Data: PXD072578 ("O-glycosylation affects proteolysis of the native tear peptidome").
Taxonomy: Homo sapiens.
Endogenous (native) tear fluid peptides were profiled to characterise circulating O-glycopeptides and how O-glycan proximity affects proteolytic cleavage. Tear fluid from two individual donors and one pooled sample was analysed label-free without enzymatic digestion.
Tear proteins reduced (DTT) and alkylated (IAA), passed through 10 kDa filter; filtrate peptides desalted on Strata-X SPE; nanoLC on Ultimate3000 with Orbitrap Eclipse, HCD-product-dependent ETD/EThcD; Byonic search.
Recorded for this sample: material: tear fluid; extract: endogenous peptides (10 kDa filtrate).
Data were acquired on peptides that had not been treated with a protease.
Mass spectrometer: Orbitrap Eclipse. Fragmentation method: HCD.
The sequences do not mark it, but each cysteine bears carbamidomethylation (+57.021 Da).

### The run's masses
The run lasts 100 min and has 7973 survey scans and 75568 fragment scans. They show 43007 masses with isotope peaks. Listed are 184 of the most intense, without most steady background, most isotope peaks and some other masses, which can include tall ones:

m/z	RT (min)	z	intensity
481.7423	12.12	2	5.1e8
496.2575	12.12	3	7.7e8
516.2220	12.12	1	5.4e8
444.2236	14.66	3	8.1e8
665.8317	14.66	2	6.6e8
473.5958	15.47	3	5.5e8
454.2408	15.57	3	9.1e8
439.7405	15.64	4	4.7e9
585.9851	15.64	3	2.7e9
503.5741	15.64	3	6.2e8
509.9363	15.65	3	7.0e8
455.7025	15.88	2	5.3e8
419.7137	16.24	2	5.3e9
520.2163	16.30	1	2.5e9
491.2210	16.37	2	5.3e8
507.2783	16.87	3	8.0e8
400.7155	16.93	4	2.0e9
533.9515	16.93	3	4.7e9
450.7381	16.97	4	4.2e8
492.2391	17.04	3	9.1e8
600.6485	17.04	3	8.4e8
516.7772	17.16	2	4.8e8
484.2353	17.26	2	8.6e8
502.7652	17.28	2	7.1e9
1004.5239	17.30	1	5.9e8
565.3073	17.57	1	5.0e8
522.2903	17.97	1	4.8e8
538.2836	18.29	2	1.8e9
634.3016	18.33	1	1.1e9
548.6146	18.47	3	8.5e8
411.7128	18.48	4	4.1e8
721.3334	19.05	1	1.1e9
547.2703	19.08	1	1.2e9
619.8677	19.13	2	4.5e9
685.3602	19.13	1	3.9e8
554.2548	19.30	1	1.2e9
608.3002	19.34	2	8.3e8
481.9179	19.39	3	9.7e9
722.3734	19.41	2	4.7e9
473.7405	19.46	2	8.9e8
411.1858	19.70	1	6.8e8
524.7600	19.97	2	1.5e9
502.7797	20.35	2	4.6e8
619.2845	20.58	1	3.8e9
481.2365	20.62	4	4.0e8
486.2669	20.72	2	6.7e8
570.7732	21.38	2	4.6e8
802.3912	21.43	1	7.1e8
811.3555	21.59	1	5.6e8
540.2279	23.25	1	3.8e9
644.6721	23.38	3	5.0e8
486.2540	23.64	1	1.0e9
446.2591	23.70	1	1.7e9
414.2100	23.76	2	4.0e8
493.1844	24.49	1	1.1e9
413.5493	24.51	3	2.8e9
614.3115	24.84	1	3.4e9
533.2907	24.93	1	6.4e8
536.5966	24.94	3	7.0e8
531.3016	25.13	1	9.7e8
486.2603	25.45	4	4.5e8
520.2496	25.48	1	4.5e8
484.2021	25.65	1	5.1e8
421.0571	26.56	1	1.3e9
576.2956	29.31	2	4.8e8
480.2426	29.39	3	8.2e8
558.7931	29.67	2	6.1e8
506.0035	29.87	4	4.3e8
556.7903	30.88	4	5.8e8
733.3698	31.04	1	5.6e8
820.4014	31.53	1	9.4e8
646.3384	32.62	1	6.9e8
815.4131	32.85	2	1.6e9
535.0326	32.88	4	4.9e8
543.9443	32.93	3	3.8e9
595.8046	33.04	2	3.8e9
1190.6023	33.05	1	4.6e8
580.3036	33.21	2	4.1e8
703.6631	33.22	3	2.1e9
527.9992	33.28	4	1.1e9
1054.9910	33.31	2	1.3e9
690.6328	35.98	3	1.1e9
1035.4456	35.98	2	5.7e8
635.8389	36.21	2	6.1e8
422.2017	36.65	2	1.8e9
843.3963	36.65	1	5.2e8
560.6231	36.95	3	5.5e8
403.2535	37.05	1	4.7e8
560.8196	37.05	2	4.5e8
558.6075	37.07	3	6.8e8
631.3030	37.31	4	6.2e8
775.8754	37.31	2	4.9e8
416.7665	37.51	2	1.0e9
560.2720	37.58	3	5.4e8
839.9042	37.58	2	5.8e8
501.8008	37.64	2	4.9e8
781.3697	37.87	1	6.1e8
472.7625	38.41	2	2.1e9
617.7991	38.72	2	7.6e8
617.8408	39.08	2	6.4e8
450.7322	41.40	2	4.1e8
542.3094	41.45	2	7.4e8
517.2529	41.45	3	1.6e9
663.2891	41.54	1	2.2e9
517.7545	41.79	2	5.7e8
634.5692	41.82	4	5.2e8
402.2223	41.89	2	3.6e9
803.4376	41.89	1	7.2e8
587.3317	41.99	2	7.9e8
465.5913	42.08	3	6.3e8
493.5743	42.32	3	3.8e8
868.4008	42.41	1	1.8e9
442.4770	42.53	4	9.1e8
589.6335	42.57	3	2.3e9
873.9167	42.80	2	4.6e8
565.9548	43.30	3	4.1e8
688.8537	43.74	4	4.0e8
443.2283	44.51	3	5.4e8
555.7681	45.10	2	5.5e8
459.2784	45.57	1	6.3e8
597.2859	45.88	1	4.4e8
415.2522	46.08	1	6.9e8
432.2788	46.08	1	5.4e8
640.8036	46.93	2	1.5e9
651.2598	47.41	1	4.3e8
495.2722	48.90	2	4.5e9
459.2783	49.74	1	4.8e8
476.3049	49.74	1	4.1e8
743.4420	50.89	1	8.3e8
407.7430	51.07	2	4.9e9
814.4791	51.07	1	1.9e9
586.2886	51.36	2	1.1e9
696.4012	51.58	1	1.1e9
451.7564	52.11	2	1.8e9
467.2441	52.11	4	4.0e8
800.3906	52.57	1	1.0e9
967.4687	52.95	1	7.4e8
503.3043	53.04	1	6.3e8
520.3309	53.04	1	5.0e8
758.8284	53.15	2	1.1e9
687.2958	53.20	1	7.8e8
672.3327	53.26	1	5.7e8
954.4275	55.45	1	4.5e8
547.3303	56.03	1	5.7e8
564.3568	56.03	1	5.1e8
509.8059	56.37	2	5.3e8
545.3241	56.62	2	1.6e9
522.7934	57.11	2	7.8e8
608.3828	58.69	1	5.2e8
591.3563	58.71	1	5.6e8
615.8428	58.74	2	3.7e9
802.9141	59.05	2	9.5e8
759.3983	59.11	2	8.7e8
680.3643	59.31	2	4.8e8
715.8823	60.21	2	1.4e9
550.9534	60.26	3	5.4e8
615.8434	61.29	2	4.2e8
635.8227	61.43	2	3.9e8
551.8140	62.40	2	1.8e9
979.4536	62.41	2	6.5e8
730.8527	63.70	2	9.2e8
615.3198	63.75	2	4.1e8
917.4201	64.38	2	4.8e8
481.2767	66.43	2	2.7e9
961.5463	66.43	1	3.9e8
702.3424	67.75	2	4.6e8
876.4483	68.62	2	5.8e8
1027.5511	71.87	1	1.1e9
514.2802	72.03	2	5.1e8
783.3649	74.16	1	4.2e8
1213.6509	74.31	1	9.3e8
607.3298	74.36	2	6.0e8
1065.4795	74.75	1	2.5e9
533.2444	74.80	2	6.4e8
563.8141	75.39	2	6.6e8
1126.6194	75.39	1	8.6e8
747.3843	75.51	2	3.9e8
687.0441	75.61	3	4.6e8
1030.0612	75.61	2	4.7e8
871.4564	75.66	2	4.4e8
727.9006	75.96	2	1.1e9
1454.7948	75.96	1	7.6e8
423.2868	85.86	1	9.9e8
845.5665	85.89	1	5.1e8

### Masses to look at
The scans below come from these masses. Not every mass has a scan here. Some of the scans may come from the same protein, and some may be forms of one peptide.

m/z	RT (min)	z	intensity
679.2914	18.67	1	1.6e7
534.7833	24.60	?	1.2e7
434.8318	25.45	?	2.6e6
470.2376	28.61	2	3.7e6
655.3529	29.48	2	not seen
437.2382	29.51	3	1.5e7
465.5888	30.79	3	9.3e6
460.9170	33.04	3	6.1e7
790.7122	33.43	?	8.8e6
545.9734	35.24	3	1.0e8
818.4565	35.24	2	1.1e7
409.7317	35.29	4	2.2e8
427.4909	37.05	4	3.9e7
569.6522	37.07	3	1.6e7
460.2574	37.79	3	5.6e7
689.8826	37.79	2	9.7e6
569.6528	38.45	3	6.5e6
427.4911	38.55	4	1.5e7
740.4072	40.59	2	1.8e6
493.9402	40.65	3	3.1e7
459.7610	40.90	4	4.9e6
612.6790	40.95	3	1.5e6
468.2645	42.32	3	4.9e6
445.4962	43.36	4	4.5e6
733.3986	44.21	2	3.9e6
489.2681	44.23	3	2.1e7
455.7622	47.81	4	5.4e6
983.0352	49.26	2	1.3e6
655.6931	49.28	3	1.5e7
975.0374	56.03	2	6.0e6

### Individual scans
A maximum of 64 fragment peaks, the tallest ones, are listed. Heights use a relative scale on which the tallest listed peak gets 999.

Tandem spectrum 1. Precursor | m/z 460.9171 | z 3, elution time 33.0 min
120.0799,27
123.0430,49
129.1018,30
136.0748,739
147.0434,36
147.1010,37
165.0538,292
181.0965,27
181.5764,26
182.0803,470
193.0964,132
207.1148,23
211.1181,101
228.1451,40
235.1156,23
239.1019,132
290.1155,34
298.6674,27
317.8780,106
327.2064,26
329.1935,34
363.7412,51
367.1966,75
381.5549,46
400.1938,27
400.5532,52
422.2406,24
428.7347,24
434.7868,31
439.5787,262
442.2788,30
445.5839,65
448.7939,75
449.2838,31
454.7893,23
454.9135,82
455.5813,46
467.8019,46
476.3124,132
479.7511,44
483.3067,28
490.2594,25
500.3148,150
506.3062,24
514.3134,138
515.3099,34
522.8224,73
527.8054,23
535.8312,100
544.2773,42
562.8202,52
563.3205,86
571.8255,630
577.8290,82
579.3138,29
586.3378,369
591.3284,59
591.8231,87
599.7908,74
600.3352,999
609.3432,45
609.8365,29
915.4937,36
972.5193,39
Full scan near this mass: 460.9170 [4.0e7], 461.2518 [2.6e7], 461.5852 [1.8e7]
Assigned peaks: 182.0803 y1, 239.1019 y2, 228.1451 b2, 329.1935 b3, 442.2788 b4, 363.7412 b6++, 448.7939 b8++, 514.3134 b9++, 571.8255 b10++, 600.3352 b11++, 211.1181 b2-NH3, 562.8202 b10-H2O++, 563.3205 b10-NH3++, 591.3284 b11-H2O++, 591.8231 b11-NH3++, 454.9135 precursor-H2O+++, 136.0748 immonium Y
Candidates, best first:
#1 ARTLKRLGMDGY | near certain
Source protein: Lysozyme C (LYZ, P61626)

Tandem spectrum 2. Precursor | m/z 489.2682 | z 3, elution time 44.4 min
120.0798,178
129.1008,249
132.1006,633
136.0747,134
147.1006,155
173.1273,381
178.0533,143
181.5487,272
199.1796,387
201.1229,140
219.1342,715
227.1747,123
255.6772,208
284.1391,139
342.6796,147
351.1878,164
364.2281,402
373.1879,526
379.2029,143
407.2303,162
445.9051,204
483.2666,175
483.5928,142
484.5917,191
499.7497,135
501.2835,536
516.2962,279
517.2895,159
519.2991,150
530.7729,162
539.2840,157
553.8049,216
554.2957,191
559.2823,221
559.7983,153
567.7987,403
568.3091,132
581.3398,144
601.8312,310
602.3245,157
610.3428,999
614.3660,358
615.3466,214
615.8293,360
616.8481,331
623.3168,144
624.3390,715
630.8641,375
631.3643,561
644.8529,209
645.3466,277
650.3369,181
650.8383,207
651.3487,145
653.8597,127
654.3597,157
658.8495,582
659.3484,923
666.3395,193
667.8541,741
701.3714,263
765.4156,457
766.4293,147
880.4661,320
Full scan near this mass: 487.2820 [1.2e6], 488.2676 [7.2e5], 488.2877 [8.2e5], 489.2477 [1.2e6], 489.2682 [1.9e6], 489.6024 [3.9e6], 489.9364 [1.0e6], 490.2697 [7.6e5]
Assigned peaks: 132.1006 y1, 219.1342 y2, 765.4156 y7, 880.4661 y8, 701.3714 b6, 351.1878 b6++, 539.2840 b9++, 567.7987 b10++, 624.3390 b11++, 667.8541 b12++, 201.1229 y2-H2O, 342.6796 b6-NH3++, 530.7729 b9-NH3++, 559.2823 b10-NH3++, 615.8293 b11-NH3++, 658.8495 b12-H2O++, 659.3484 b12-NH3++, 483.2666 precursor-H2O+++, 483.5928 precursor-NH3+++, 136.0747 immonium Y
Candidates, best first:
#1 KRLGMDGYRGISL | near certain
Source protein: Lysozyme C (LYZ, P61626)

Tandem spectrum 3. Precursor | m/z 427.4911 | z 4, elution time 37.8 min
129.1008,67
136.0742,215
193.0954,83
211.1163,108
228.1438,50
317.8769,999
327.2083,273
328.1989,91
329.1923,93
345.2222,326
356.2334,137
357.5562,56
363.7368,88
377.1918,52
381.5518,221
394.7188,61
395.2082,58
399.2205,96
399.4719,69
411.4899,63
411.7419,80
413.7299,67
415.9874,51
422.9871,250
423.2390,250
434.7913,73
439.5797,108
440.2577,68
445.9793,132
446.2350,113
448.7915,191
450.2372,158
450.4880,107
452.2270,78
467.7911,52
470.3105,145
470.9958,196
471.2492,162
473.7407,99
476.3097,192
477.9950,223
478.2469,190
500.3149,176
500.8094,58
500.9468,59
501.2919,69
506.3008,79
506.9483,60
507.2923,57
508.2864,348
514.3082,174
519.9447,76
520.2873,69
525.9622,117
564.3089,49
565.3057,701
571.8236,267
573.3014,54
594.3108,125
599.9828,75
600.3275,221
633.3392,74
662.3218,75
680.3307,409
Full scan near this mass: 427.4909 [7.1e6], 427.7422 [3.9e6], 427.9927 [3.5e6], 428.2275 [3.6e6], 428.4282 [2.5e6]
Against scan 1, the neutral mass is about 326.21 Da heavier. Recurring here: scan 1's b2, b3, b6++, b8++, b9++, b10++ and b11++. Moved by the same mass: that scan's y1 to 508.2864 (y4 here), y2 to 565.3057 (y5 here).
Assigned peaks: 345.2222 y3, 508.2864 y4, 565.3057 y5, 680.3307 y6, 633.3392 y11++, 228.1438 b2, 329.1923 b3, 363.7368 b6++, 448.7915 b8++, 514.3082 b9++, 571.8236 b10++, 381.5518 b10+++, 600.3275 b11++, 506.9483 b13+++, 525.9622 b14+++, 328.1989 y3-NH3, 662.3218 y6-H2O, 211.1163 b2-NH3, 422.9871 precursor-H2O++++, 423.2390 precursor-NH3++++, 377.1918 int. GYR, 136.0742 immonium Y
Candidates, best first:
#1 ARTLKRLGMDGYRGI | near certain
Source protein: Lysozyme C (LYZ, P61626)

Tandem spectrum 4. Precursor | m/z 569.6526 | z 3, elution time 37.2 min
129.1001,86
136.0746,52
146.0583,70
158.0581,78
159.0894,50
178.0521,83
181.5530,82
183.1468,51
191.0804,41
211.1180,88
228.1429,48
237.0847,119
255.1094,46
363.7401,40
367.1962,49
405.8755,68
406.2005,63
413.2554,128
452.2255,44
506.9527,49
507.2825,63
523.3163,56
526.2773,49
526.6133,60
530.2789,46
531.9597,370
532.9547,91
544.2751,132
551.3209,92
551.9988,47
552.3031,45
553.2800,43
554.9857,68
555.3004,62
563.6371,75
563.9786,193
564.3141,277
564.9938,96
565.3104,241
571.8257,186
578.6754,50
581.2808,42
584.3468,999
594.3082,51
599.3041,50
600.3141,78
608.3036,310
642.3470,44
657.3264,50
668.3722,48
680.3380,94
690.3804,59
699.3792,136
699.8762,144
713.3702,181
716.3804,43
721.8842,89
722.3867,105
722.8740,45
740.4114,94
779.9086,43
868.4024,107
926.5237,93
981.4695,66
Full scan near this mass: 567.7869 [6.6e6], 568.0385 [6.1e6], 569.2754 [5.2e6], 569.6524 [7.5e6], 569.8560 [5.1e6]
The same neutral mass as scan 3, in a different charge state. Recurring here: that scan's b2, b6++, b10++, y5 and y6.
Assigned peaks: 565.3104 y5, 680.3380 y6, 868.4024 y8, 981.4695 y9, 740.4114 y13++, 228.1429 b2, 363.7401 b6++, 571.8257 b10++, 211.1180 b2-NH3, 779.9086 b14-NH3++, 563.9786 precursor-NH3+++, 136.0746 immonium Y, 564.3141 precursor-NH3+++ iso1
Candidates, best first:
#1 ARTLKRLGMDGYRGI | very likely
Source protein: Lysozyme C (LYZ, P61626)

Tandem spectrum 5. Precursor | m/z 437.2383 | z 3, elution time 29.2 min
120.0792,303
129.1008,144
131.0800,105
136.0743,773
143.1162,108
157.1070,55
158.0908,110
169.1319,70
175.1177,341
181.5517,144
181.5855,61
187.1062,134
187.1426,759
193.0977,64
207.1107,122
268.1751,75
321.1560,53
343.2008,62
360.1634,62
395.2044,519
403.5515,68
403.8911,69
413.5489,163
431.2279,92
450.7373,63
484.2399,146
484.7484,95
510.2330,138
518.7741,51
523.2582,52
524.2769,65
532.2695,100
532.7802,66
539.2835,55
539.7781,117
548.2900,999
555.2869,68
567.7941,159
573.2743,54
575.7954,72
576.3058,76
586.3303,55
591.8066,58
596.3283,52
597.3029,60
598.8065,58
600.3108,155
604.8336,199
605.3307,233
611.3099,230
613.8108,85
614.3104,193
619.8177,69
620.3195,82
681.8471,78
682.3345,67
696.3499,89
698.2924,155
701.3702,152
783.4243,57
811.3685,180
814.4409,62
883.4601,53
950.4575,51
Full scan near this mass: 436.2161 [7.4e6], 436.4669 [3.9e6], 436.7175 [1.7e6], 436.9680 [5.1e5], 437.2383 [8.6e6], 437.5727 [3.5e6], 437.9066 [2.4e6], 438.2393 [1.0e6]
Assigned peaks: 175.1177 y1, 395.2044 y3, 510.2330 y4, 698.2924 y6, 811.3685 y7, 484.2399 y8++, 548.2900 y9++, 604.8336 y10++, 157.1070 y1-H2O, 158.0908 y1-NH3, 321.1560 y2-NH3, 950.4575 y8-NH3, 539.2835 y9-H2O++, 539.7781 y9-NH3++, 596.3283 y10-NH3++, 187.1426 a2, 431.2279 precursor-H2O+++, 136.0743 immonium Y, 605.3307 y10++ iso1
Candidates, best first:
#1 TLKRLGMDGYR | near certain
Source protein: Lysozyme C (LYZ, P61626)

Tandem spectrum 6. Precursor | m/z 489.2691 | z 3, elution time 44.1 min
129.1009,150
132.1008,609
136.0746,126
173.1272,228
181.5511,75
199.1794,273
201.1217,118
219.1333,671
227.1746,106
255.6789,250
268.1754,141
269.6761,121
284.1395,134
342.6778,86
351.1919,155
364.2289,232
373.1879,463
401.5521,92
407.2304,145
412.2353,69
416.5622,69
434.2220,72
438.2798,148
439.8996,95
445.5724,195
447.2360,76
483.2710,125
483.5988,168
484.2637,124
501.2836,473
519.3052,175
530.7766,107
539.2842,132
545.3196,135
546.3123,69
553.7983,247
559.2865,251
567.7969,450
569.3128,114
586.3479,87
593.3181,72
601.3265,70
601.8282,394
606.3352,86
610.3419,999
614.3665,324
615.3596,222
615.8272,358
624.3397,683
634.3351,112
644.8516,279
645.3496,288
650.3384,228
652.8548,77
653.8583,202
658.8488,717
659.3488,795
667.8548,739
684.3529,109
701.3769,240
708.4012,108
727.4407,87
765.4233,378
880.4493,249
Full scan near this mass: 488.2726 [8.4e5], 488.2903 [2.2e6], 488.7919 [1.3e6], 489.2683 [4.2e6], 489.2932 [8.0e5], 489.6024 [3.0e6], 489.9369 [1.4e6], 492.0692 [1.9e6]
Same precursor as scan 2 and at about the same time. Shared peaks include scan 2's b9++, b10++, b11++, b12++, y1, y2, y7 and y8.
Assigned peaks: 132.1008 y1, 219.1333 y2, 708.4012 y6, 765.4233 y7, 880.4493 y8, 586.3479 b5, 701.3769 b6, 351.1919 b6++, 539.2842 b9++, 567.7969 b10++, 624.3397 b11++, 667.8548 b12++, 201.1217 y2-H2O, 268.1754 b2-NH3, 438.2798 b4-NH3, 684.3529 b6-NH3, 342.6778 b6-NH3++, 530.7766 b9-NH3++, 559.2865 b10-NH3++, 615.8272 b11-NH3++, 658.8488 b12-H2O++, 659.3488 b12-NH3++, 483.2710 precursor-H2O+++, 483.5988 precursor-NH3+++, 136.0746 immonium Y
Candidates, best first:
#1 KRLGMDGYRGISL | near certain
Source protein: Lysozyme C (LYZ, P61626)

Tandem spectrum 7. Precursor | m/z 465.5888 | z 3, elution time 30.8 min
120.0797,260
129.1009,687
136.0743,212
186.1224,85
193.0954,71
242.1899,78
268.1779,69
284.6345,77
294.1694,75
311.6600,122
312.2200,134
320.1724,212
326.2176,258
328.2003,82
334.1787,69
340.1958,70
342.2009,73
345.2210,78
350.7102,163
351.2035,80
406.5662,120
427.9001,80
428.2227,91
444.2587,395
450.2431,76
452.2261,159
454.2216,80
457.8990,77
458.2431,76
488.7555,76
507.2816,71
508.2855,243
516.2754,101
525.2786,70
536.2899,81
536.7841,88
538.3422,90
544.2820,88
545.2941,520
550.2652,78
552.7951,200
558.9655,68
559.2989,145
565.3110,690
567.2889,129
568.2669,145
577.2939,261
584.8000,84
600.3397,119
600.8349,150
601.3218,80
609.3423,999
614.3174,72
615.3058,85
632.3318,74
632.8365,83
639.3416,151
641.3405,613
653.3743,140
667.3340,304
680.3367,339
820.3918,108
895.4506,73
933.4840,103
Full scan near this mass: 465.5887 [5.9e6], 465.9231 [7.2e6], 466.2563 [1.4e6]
Compared with scan 3, the neutral mass is about 312.19 Da lighter. The peaks in common include that scan's y3, y4, y5 and y6.
Assigned peaks: 345.2210 y3, 508.2855 y4, 565.3110 y5, 680.3367 y6, 577.2939 y10++, 641.3405 y11++, 242.1899 b2, 632.3318 b11++, 328.2003 y3-NH3, 820.3918 y8-CH4SO, 933.4840 y9-CH4SO, 545.2941 y10-CH4SO++, 609.3423 y11-CH4SO++, 632.8365 y11-NH3++, 444.2587 precursor-CH4SO+++, 136.0743 immonium Y
Candidates, best first:
#1 LKRLGM[Oxidation]DGYRGI | near certain
Source protein: Lysozyme C (LYZ, P61626)

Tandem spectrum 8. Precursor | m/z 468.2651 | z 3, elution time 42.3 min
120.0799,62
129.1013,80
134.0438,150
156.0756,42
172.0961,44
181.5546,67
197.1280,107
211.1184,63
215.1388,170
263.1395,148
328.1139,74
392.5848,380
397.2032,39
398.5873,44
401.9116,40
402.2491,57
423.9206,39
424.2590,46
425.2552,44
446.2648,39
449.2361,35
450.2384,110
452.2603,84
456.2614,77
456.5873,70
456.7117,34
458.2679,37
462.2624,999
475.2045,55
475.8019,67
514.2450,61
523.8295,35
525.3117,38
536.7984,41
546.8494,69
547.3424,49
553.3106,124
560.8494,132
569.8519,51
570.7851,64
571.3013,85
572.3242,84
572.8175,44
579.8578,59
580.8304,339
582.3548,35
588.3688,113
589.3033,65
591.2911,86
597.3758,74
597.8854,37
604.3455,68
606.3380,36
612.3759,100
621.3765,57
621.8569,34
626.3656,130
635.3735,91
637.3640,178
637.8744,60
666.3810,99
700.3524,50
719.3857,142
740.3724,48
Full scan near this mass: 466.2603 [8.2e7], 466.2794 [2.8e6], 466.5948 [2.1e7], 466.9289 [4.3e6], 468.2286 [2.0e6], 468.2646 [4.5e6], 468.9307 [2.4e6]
Assigned peaks: 134.0438 y1, 591.2911 y5, 719.3857 y6, 580.8304 y10++, 637.3640 y11++, 569.8519 b10++, 635.3735 b11++, 536.7984 y9-NH3++, 572.3242 y10-NH3++, 452.2603 b4-H2O, 553.3106 b5-H2O, 666.3810 b6-H2O, 475.8019 b8-H2O++, 560.8494 b10-H2O++, 626.3656 b11-H2O++, 215.1388 a2, 462.2624 precursor-H2O+++
Candidates, best first:
#1 ELARTLKRLGMD | near certain
Source protein: Lysozyme C (LYZ, P61626)

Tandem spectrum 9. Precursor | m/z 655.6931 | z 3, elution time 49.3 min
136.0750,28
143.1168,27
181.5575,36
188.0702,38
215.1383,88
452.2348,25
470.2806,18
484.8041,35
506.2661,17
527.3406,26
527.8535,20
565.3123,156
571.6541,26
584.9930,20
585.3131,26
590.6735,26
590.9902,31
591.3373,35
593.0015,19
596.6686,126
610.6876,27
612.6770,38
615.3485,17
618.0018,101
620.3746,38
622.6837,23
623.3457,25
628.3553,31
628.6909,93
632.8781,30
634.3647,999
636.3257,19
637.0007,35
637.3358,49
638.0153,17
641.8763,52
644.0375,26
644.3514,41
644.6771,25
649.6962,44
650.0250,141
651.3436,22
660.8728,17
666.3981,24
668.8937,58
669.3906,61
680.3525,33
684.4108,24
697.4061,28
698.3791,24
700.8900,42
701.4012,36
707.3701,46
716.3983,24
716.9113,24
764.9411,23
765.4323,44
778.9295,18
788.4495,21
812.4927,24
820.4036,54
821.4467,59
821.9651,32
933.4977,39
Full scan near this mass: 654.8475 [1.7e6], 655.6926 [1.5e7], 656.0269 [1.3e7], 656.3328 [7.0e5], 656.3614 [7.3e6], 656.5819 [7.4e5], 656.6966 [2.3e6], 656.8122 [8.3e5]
Assigned peaks: 565.3123 y5, 470.2806 b4, 684.4108 b6, 812.4927 b7, 484.8041 b8++, 700.8900 b12++, 820.4036 y8-CH4SO, 666.3981 b6-H2O, 634.3647 b11-H2O++, 215.1383 a2, 649.6962 precursor-H2O+++, 650.0250 precursor-NH3+++, 136.0750 immonium Y
Candidates, best first:
#1 ELARTLKRLGM[Oxidation]DGYRGI | very likely
Source protein: Lysozyme C (LYZ, P61626)

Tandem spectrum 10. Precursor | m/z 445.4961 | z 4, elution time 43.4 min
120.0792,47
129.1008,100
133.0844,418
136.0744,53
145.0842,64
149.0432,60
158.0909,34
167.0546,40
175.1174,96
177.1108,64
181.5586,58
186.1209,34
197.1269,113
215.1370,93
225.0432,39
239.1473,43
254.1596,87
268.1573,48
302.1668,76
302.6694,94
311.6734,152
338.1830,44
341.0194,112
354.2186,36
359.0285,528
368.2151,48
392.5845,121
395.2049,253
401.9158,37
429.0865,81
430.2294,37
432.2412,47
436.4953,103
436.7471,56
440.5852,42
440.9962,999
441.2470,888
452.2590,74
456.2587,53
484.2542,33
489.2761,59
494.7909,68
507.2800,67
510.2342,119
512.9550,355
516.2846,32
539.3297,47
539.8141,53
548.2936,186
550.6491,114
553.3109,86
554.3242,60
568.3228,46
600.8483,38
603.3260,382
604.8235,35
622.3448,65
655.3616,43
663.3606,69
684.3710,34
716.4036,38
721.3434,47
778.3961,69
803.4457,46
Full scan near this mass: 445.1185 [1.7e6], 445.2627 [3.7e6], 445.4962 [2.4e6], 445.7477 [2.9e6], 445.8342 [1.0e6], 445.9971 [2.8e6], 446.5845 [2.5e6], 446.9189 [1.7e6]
Relative to scan 5, this peptide measures about 469.26 Da heavier. Recurring here: that scan's y1, y3, y4 and y9++.
Assigned peaks: 175.1174 y1, 338.1830 y2, 395.2049 y3, 510.2342 y4, 548.2936 y9++, 655.3616 y11++, 489.2761 y12+++, 512.9550 y13+++, 550.6491 y14+++, 158.0909 y1-NH3, 452.2590 b4-H2O, 553.3109 b5-H2O, 684.3710 b12-NH3++, 215.1370 a2, 440.9962 precursor-H2O++++, 441.2470 precursor-NH3++++, 136.0744 immonium Y
Candidates, best first:
#1 ELARTLKRLGMDGYR | near certain
Source protein: Lysozyme C (LYZ, P61626)

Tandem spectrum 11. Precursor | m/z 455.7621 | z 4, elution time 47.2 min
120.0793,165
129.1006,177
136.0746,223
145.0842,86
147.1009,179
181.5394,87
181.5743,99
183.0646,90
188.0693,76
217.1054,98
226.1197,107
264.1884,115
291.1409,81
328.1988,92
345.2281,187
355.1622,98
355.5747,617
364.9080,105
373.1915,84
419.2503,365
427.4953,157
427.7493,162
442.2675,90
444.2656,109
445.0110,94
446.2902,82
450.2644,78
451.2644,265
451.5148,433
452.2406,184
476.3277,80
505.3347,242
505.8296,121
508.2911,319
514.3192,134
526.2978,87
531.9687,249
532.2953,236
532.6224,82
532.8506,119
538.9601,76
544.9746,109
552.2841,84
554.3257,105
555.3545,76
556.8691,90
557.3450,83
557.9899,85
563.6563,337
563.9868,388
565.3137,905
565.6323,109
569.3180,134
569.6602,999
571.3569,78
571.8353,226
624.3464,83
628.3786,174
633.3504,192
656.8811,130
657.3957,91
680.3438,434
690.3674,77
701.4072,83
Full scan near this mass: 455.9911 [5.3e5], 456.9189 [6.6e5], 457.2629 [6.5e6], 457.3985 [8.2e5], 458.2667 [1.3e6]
Compared with scan 4, the neutral mass is about 113.08 Da heavier. Recurring here: scan 4's y5 and y6. Moved by the same mass, divided by the ion's charge: scan 4's b10++ to 628.3786 (b11++ here).
Assigned peaks: 345.2281 y3, 508.2911 y4, 565.3137 y5, 680.3438 y6, 633.3504 y11++, 569.6602 y15+++, 427.4953 y15++++, 505.3347 b9++, 628.3786 b11++, 419.2503 b11+++, 656.8811 b12++, 563.6563 b15+++, 328.1988 y3-NH3, 624.3464 y11-H2O++, 451.2644 precursor-H2O++++, 451.5148 precursor-NH3++++, 136.0746 immonium Y, 427.7493 y15++++ iso1, 563.9868 b15+++ iso1
Candidates, best first:
#1 LARTLKRLGMDGYRGI | near certain
Source protein: Lysozyme C (LYZ, P61626)

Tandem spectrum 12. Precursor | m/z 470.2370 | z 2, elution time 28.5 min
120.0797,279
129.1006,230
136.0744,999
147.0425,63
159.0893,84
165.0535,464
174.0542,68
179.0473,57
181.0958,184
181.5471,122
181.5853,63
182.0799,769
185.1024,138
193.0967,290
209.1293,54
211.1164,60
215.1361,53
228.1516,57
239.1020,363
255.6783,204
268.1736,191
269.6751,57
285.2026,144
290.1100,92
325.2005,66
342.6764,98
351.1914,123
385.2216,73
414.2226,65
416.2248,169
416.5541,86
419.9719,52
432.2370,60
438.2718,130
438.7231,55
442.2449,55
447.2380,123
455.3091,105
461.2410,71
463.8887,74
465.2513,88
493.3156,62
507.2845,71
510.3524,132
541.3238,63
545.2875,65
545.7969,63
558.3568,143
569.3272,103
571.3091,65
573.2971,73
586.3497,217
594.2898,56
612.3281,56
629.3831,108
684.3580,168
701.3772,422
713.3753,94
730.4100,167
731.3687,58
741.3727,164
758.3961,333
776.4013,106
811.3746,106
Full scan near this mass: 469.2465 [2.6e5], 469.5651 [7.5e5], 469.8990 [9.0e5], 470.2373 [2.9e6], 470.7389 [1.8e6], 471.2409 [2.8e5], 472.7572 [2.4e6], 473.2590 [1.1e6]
Against scan 1, this peptide measures about 441.27 Da lighter. Shared peaks include that scan's y1 and y2. Shifted by that mass, divided by the ion's charge: scan 1's b10++ to 351.1914 (b6++ here).
Assigned peaks: 182.0799 y1, 239.1020 y2, 811.3746 y7, 285.2026 b2, 455.3091 b4, 586.3497 b5, 701.3772 b6, 351.1914 b6++, 758.3961 b7, 268.1736 b2-NH3, 569.3272 b5-NH3, 342.6764 b6-NH3++, 741.3727 b7-NH3, 558.3568 a5, 136.0744 immonium Y
Candidates, best first:
#1 KRLGMDGY | very likely
Source protein: Lysozyme C (LYZ, P61626)

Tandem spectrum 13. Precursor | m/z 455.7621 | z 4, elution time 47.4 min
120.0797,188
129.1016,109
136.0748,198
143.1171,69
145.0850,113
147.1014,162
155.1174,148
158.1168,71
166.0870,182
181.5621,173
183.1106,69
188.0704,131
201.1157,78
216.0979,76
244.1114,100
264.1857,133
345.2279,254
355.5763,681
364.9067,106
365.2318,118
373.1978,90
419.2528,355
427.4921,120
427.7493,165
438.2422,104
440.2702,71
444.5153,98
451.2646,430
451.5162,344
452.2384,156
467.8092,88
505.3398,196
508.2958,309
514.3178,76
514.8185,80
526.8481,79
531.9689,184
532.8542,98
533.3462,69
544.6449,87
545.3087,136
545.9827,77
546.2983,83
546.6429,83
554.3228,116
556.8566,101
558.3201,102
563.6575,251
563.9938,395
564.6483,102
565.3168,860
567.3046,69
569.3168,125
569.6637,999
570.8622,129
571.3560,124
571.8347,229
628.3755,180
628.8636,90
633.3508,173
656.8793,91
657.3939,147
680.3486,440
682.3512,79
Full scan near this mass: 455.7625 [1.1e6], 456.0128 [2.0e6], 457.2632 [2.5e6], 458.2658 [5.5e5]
Same precursor as scan 11 and at about the same time. Recurring here: scan 11's b12++, b15+++, y3, y4, y5, y6, y11++ and y15+++.
Assigned peaks: 345.2279 y3, 508.2958 y4, 565.3168 y5, 680.3486 y6, 633.3508 y11++, 545.9827 y14+++, 569.6637 y15+++, 505.3398 b9++, 570.8622 b10++, 628.3755 b11++, 419.2528 b11+++, 656.8793 b12++, 544.6449 b14+++, 563.6575 b15+++, 451.2646 precursor-H2O++++, 451.5162 precursor-NH3++++, 136.0748 immonium Y, 563.9938 b15+++ iso1
Candidates, best first:
#1 LARTLKRLGMDGYRGI | near certain
Source protein: Lysozyme C (LYZ, P61626)

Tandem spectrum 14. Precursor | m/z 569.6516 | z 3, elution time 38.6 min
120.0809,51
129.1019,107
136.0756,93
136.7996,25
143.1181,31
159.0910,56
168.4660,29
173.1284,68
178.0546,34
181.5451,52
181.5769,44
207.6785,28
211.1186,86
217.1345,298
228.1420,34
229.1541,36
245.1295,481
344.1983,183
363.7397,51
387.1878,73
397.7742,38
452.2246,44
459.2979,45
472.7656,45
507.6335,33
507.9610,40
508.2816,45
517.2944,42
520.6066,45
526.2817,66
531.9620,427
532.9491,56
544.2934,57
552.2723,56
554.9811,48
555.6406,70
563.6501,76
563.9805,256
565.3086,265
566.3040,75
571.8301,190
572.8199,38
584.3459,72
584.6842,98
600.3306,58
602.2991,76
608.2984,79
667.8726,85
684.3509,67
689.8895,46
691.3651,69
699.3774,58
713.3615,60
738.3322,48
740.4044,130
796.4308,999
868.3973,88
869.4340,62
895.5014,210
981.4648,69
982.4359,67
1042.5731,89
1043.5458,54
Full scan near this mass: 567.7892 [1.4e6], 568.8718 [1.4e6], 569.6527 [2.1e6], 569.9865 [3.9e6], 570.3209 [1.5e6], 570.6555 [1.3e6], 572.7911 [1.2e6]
Same neutral mass as scan 3, in a different charge state. The peaks in common include that scan's b2, b6++, b10++, b11++, y4 and y5.
Assigned peaks: 508.2816 y4, 565.3086 y5, 868.3973 y8, 981.4648 y9, 689.8895 y12++, 740.4044 y13++, 228.1420 b2, 363.7397 b6++, 571.8301 b10++, 600.3306 b11++, 211.1186 b2-NH3, 563.6501 precursor-H2O+++, 563.9805 precursor-NH3+++, 136.0756 immonium Y
Candidates, best first:
#1 ARTLKRLGMDGYRGI | very likely
Source protein: Lysozyme C (LYZ, P61626)

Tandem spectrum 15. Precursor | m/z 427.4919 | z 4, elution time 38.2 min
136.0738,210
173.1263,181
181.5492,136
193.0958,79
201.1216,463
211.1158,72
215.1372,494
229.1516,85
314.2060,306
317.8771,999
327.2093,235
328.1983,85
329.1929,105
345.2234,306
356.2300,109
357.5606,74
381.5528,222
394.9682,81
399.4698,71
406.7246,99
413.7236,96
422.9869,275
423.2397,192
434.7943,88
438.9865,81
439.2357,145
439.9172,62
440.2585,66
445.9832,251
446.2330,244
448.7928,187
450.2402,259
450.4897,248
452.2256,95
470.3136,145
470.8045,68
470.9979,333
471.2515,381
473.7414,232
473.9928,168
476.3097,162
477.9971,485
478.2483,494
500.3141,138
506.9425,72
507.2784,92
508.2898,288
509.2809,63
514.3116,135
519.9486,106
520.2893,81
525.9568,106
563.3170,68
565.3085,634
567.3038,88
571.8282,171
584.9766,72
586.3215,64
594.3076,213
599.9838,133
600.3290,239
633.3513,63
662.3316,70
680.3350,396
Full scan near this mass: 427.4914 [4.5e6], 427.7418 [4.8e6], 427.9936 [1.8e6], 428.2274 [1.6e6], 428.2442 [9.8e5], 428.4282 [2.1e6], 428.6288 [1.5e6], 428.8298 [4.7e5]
The same neutral mass as scan 4, in a different charge state. The peaks in common include that scan's b10++, y5 and y6.
Assigned peaks: 345.2234 y3, 508.2898 y4, 565.3085 y5, 680.3350 y6, 329.1929 b3, 448.7928 b8++, 514.3116 b9++, 571.8282 b10++, 381.5528 b10+++, 600.3290 b11++, 506.9425 b13+++, 525.9568 b14+++, 328.1983 y3-NH3, 662.3316 y6-H2O, 211.1158 b2-NH3, 563.3170 b10-NH3++, 422.9869 precursor-H2O++++, 423.2397 precursor-NH3++++, 136.0738 immonium Y, 507.2784 b13+++ iso1
Candidates, best first:
#1 ARTLKRLGMDGYRGI | near certain
Source protein: Lysozyme C (LYZ, P61626)

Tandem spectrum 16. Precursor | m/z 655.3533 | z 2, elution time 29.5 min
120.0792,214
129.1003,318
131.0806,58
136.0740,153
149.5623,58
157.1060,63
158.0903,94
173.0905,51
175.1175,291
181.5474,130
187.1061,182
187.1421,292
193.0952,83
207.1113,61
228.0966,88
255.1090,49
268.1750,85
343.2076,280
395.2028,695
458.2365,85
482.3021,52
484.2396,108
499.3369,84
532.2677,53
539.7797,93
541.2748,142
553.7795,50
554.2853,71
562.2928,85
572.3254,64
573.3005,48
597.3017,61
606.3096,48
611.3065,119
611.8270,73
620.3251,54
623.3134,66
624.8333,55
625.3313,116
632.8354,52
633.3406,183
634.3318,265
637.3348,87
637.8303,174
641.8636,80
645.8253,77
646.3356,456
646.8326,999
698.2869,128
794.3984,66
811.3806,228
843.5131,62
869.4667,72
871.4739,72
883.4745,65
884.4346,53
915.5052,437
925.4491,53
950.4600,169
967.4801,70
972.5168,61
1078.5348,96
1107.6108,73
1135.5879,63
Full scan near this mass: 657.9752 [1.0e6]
Same neutral mass as scan 5, in a different charge state and at about the same time. Recurring here: that scan's y1, y3, y6, y7 and y8++.
Assigned peaks: 175.1175 y1, 395.2028 y3, 698.2869 y6, 811.3806 y7, 967.4801 y8, 484.2396 y8++, 499.3369 b4, 915.5052 b8, 972.5168 b9, 1135.5879 b10, 157.1060 y1-H2O, 158.0903 y1-NH3, 950.4600 y8-NH3, 1078.5348 y9-NH3, 539.7797 y9-NH3++, 482.3021 b4-NH3, 187.1421 a2, 646.8326 precursor-NH3++, 136.0740 immonium Y
Candidates, best first:
#1 TLKRLGMDGYR | near certain
Source protein: Lysozyme C (LYZ, P61626)

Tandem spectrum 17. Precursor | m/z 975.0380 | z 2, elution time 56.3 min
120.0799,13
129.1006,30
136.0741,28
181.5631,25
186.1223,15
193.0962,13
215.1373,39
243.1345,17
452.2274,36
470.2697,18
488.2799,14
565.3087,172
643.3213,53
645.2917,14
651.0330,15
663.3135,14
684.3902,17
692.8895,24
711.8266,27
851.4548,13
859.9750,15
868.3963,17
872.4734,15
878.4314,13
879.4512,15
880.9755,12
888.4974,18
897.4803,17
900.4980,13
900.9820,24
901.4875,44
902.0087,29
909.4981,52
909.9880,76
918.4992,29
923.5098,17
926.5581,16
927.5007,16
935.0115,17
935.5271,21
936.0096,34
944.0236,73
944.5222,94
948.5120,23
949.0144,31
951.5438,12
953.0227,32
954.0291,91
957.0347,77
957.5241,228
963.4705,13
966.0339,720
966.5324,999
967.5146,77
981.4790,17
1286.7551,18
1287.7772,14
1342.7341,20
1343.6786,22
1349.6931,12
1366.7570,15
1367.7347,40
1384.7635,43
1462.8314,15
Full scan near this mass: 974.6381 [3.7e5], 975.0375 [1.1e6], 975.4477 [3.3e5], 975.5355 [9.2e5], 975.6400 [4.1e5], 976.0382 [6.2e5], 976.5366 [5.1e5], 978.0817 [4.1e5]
Compared with scan 9, the neutral mass is about 16.00 Da lighter. Shared peaks include that scan's b4 and y5. Moved by the same mass, divided by the ion's charge: scan 9's b12++ to 692.8895.
Assigned peaks: 565.3087 y5, 868.3963 y8, 981.4790 y9, 243.1345 b2, 470.2697 b4, 1384.7635 b12, 692.8895 b12++, 880.9755 b15++, 909.4981 b16++, 663.3135 y6-NH3, 963.4705 y9-H2O, 902.0087 y16-NH3++, 1366.7570 b12-H2O, 1367.7347 b12-NH3, 872.4734 b15-NH3++, 900.4980 b16-H2O++, 900.9820 b16-NH3++, 215.1373 a2, 966.0339 precursor-H2O++, 966.5324 precursor-NH3++, 136.0741 immonium Y, 901.4875 b16-NH3++ iso1
Candidates, best first:
#1 ELARTLKRLGMDGYRGI | very likely
Source protein: Lysozyme C (LYZ, P61626)

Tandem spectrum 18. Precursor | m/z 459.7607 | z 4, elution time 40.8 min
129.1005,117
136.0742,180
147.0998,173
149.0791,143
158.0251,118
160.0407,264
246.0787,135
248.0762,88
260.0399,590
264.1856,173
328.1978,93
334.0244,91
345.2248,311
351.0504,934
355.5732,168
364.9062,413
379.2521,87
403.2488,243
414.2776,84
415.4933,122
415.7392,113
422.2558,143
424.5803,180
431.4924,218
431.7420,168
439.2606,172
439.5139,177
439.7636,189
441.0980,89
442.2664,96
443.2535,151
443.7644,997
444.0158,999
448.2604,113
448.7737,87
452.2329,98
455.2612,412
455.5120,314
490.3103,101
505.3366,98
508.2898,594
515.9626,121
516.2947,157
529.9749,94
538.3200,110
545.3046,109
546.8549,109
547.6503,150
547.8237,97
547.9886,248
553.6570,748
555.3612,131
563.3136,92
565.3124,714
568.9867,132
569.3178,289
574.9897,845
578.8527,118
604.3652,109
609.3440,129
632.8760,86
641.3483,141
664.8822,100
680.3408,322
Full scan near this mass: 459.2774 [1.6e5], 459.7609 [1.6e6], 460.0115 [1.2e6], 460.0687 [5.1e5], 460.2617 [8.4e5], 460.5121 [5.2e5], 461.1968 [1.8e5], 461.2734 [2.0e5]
Against scan 11, the neutral mass is about 15.99 Da heavier. Shared peaks include that scan's b9++, y3, y4, y5 and y6. Shifted by that mass, divided by the ion's charge: that scan's b11+++ to 424.5803, b12++ to 664.8822, b15+++ to 568.9867, y11++ to 641.3483, y15+++ to 574.9897.
Assigned peaks: 345.2248 y3, 508.2898 y4, 565.3124 y5, 680.3408 y6, 641.3483 y11++, 574.9897 y15+++, 431.4924 y15++++, 555.3612 b5, 505.3366 b9++, 578.8527 b10++, 424.5803 b11+++, 664.8822 b12++, 568.9867 b15+++, 328.1978 y3-NH3, 609.3440 y11-CH4SO++, 443.7644 precursor-CH4SO++++, 455.2612 precursor-H2O++++, 455.5120 precursor-NH3++++, 136.0742 immonium Y, 431.7420 y15++++ iso1, 444.0158 precursor-CH4SO++++ iso1
Candidates, best first:
#1 LARTLKRLGM[Oxidation]DGYRGI | near certain
Source protein: Lysozyme C (LYZ, P61626)

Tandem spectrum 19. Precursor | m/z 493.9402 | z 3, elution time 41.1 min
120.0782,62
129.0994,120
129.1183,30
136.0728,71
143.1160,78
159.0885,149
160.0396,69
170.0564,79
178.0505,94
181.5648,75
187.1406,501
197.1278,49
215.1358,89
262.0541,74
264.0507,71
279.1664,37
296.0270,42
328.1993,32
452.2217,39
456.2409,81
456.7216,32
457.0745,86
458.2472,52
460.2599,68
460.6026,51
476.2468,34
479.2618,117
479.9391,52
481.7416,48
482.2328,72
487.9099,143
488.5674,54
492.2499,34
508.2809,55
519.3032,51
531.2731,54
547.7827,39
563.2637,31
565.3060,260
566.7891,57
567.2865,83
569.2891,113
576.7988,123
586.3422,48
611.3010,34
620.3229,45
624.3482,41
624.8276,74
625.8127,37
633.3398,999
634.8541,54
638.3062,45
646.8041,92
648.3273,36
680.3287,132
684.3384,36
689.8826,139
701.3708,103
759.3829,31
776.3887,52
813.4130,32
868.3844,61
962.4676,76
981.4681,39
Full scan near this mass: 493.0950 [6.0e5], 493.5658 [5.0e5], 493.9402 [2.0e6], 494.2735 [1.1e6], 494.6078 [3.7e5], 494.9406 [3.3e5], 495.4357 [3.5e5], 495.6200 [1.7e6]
Compared with scan 5, this peptide measures about 170.11 Da heavier. Shifted by that mass, divided by the ion's charge: scan 5's y3 to 565.3060 (y5 here), y4 to 680.3287 (y6 here), y6 to 868.3844 (y8 here), y7 to 981.4681 (y9 here), y8++ to 569.2891 (y10++ here).
Assigned peaks: 508.2809 y4, 565.3060 y5, 680.3287 y6, 868.3844 y8, 981.4681 y9, 569.2891 y10++, 633.3398 y11++, 689.8826 y12++, 215.1358 b2, 458.2472 b8++, 328.1993 y3-NH3, 482.2328 y9-H2O++, 624.8276 y11-NH3++, 197.1278 b2-H2O, 187.1406 a2, 136.0728 immonium Y
Candidates, best first:
#1 TLKRLGMDGYRGI | near certain
Source protein: Lysozyme C (LYZ, P61626)

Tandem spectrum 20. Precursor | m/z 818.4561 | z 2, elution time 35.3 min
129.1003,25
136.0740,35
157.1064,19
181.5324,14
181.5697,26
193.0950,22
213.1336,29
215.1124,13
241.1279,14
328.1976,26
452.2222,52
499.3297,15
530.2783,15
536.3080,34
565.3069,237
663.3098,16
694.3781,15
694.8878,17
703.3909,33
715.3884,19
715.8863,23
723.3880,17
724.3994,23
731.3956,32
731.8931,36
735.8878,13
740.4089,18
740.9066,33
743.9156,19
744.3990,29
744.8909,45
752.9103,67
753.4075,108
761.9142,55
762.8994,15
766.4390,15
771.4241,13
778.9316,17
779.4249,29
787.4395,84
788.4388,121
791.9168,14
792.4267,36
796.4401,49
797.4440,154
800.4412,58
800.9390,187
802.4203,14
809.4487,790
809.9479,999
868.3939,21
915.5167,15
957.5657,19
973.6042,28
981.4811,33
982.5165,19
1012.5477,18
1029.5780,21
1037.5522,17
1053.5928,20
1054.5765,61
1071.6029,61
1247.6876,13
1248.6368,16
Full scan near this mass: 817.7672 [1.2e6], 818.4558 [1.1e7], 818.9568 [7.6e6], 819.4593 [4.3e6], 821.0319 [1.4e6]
Compared with scan 14, the neutral mass is about 71.04 Da lighter. The peaks in common include scan 14's y5, y8, y9 and y13++. Moved by the same mass, divided by the ion's charge: scan 14's b10++ to 536.3080 (b9++ here).
Assigned peaks: 565.3069 y5, 868.3939 y8, 981.4811 y9, 740.4089 y13++, 499.3297 b4, 1071.6029 b9, 536.3080 b9++, 724.3994 b12++, 752.9103 b13++, 328.1976 y3-NH3, 663.3098 y6-NH3, 1248.6368 y11-NH3, 731.3956 y13-H2O++, 731.8931 y13-NH3++, 241.1279 b2-NH3, 1053.5928 b9-H2O, 1054.5765 b9-NH3, 715.3884 b12-H2O++, 715.8863 b12-NH3++, 744.3990 b13-NH3++, 809.4487 precursor-H2O++, 809.9479 precursor-NH3++, 136.0740 immonium Y, 753.4075 b13++ iso1
Candidates, best first:
#1 RTLKRLGMDGYRGI | near certain
Source protein: Lysozyme C (LYZ, P61626)

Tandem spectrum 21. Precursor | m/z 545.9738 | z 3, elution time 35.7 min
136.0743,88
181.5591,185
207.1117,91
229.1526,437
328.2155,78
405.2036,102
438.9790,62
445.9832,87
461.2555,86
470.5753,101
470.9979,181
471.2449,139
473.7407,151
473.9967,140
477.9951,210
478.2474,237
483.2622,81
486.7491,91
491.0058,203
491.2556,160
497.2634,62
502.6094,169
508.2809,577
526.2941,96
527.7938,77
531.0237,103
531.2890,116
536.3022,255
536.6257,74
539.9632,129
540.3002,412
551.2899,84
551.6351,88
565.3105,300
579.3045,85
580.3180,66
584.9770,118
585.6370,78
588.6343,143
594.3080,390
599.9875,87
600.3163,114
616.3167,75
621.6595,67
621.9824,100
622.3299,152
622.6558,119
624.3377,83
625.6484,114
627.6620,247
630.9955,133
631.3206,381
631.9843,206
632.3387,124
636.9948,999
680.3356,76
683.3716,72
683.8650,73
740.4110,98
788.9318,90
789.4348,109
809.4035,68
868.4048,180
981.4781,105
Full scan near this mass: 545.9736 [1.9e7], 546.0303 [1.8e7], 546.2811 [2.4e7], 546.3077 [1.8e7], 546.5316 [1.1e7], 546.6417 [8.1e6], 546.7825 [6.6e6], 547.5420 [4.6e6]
Same neutral mass as scan 20, at another charge and at about the same time. The peaks in common include scan 20's b9++, y5, y8, y9 and y13++.
Assigned peaks: 508.2809 y4, 565.3105 y5, 680.3356 y6, 868.4048 y8, 981.4781 y9, 740.4110 y13++, 328.2155 b5++, 536.3022 b9++, 491.2556 y4-NH3, 624.3377 y11-H2O++, 527.7938 b9-NH3++, 539.9632 precursor-H2O+++, 540.3002 precursor-NH3+++, 136.0743 immonium Y
Candidates, best first:
#1 RTLKRLGMDGYRGI | very likely
Source protein: Lysozyme C (LYZ, P61626)

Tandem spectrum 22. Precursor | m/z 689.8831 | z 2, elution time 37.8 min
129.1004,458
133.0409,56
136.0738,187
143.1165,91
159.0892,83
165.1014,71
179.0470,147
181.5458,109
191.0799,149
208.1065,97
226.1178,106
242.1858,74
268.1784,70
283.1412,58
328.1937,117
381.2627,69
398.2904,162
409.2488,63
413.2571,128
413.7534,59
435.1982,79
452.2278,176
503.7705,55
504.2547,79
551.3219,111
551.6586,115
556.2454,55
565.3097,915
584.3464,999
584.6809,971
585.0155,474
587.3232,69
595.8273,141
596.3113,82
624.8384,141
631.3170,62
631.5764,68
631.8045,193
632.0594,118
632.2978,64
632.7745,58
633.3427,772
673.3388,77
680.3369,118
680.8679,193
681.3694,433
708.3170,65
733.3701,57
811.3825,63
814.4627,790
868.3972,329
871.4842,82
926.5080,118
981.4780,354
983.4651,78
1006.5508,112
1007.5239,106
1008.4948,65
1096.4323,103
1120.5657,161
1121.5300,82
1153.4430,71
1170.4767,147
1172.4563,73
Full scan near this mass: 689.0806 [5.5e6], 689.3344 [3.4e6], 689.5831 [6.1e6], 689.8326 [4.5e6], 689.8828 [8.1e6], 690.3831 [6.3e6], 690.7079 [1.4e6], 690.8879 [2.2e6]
Relative to scan 7, this peptide measures about 15.99 Da lighter. Shared peaks include that scan's b2, y5 and y6. Moved by the same mass, divided by the ion's charge: that scan's y11++ to 633.3427.
Assigned peaks: 565.3097 y5, 680.3369 y6, 811.3825 y7, 868.3972 y8, 981.4780 y9, 633.3427 y11++, 242.1858 b2, 398.2904 b3, 814.4627 b7, 871.4842 b8, 595.8273 b10++, 328.1937 y3-NH3, 1120.5657 y10-NH3, 624.8384 y11-NH3++, 381.2627 b3-NH3, 681.3694 precursor-NH3++, 136.0738 immonium Y
Candidates, best first:
#1 LKRLGMDGYRGI | near certain
Source protein: Lysozyme C (LYZ, P61626)

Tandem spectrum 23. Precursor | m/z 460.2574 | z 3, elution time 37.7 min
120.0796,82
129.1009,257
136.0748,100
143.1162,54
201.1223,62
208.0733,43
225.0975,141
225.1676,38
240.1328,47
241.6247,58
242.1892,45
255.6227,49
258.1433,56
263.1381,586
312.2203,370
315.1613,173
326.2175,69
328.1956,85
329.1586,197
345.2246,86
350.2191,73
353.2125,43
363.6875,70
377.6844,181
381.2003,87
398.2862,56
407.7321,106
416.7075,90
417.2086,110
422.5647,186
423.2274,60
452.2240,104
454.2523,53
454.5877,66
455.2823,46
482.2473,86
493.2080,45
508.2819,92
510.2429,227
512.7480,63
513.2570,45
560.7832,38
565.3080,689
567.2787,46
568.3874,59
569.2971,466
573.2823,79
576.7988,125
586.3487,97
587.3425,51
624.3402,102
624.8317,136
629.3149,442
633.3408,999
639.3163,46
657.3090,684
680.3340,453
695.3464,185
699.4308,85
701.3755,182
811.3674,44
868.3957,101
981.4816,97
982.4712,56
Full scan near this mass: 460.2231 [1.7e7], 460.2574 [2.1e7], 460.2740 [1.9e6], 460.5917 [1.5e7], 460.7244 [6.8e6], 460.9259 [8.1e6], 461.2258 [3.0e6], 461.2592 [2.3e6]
Same neutral mass as scan 22, at another charge and at about the same time. Shared peaks include that scan's b2, b3, y5, y6, y7, y8, y9 and y11++.
Assigned peaks: 345.2246 y3, 508.2819 y4, 565.3080 y5, 680.3340 y6, 811.3674 y7, 868.3957 y8, 981.4816 y9, 569.2971 y10++, 633.3408 y11++, 422.5647 y11+++, 242.1892 b2, 398.2862 b3, 568.3874 b5, 699.4308 b6, 350.2191 b6++, 407.7321 b7++, 624.3402 b11++, 328.1956 y3-NH3, 560.7832 y10-NH3++, 624.8317 y11-NH3++, 454.2523 precursor-H2O+++, 454.5877 precursor-NH3+++, 136.0748 immonium Y
Candidates, best first:
#1 LKRLGMDGYRGI | near certain
Source protein: Lysozyme C (LYZ, P61626)

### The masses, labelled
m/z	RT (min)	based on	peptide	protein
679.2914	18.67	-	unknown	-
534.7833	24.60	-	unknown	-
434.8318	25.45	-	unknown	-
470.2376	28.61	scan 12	KRLGMDGY	LYZ
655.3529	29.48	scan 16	TLKRLGMDGYR	LYZ
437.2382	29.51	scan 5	TLKRLGMDGYR	LYZ
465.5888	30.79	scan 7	LKRLGM[Oxidation]DGYRGI	LYZ
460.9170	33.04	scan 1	ARTLKRLGMDGY	LYZ
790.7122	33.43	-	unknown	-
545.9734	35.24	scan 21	RTLKRLGMDGYRGI	LYZ
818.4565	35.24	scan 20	RTLKRLGMDGYRGI	LYZ
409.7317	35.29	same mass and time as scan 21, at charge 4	RTLKRLGMDGYRGI	LYZ
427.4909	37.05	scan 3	ARTLKRLGMDGYRGI	LYZ
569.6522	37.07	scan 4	ARTLKRLGMDGYRGI	LYZ
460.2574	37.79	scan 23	LKRLGMDGYRGI	LYZ
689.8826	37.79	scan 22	LKRLGMDGYRGI	LYZ
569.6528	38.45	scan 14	ARTLKRLGMDGYRGI	LYZ
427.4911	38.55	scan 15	ARTLKRLGMDGYRGI	LYZ
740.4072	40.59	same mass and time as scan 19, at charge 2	TLKRLGMDGYRGI	LYZ
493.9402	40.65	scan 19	TLKRLGMDGYRGI	LYZ
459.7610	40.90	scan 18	LARTLKRLGM[Oxidation]DGYRGI	LYZ
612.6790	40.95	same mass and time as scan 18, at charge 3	LARTLKRLGM[Oxidation]DGYRGI	LYZ
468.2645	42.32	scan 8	ELARTLKRLGMD	LYZ
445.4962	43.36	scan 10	ELARTLKRLGMDGYR	LYZ
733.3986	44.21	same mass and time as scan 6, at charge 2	KRLGMDGYRGISL	LYZ
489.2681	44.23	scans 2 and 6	KRLGMDGYRGISL	LYZ
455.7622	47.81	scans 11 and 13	LARTLKRLGMDGYRGI	LYZ
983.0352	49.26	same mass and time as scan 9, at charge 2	ELARTLKRLGM[Oxidation]DGYRGI	LYZ
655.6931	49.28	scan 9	ELARTLKRLGM[Oxidation]DGYRGI	LYZ
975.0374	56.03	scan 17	ELARTLKRLGMDGYRGI	LYZ

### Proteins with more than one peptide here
- Scans 1, 2, 3, 4, 5, 6, 7, 8, 9, 10, 11, 12, 13, 14, 15, 16, 17, 18, 19, 20, 21, 22 and 23: 12 peptides of Lysozyme C (LYZ, P61626). These scans cover residues 25-43 of its 148 residues.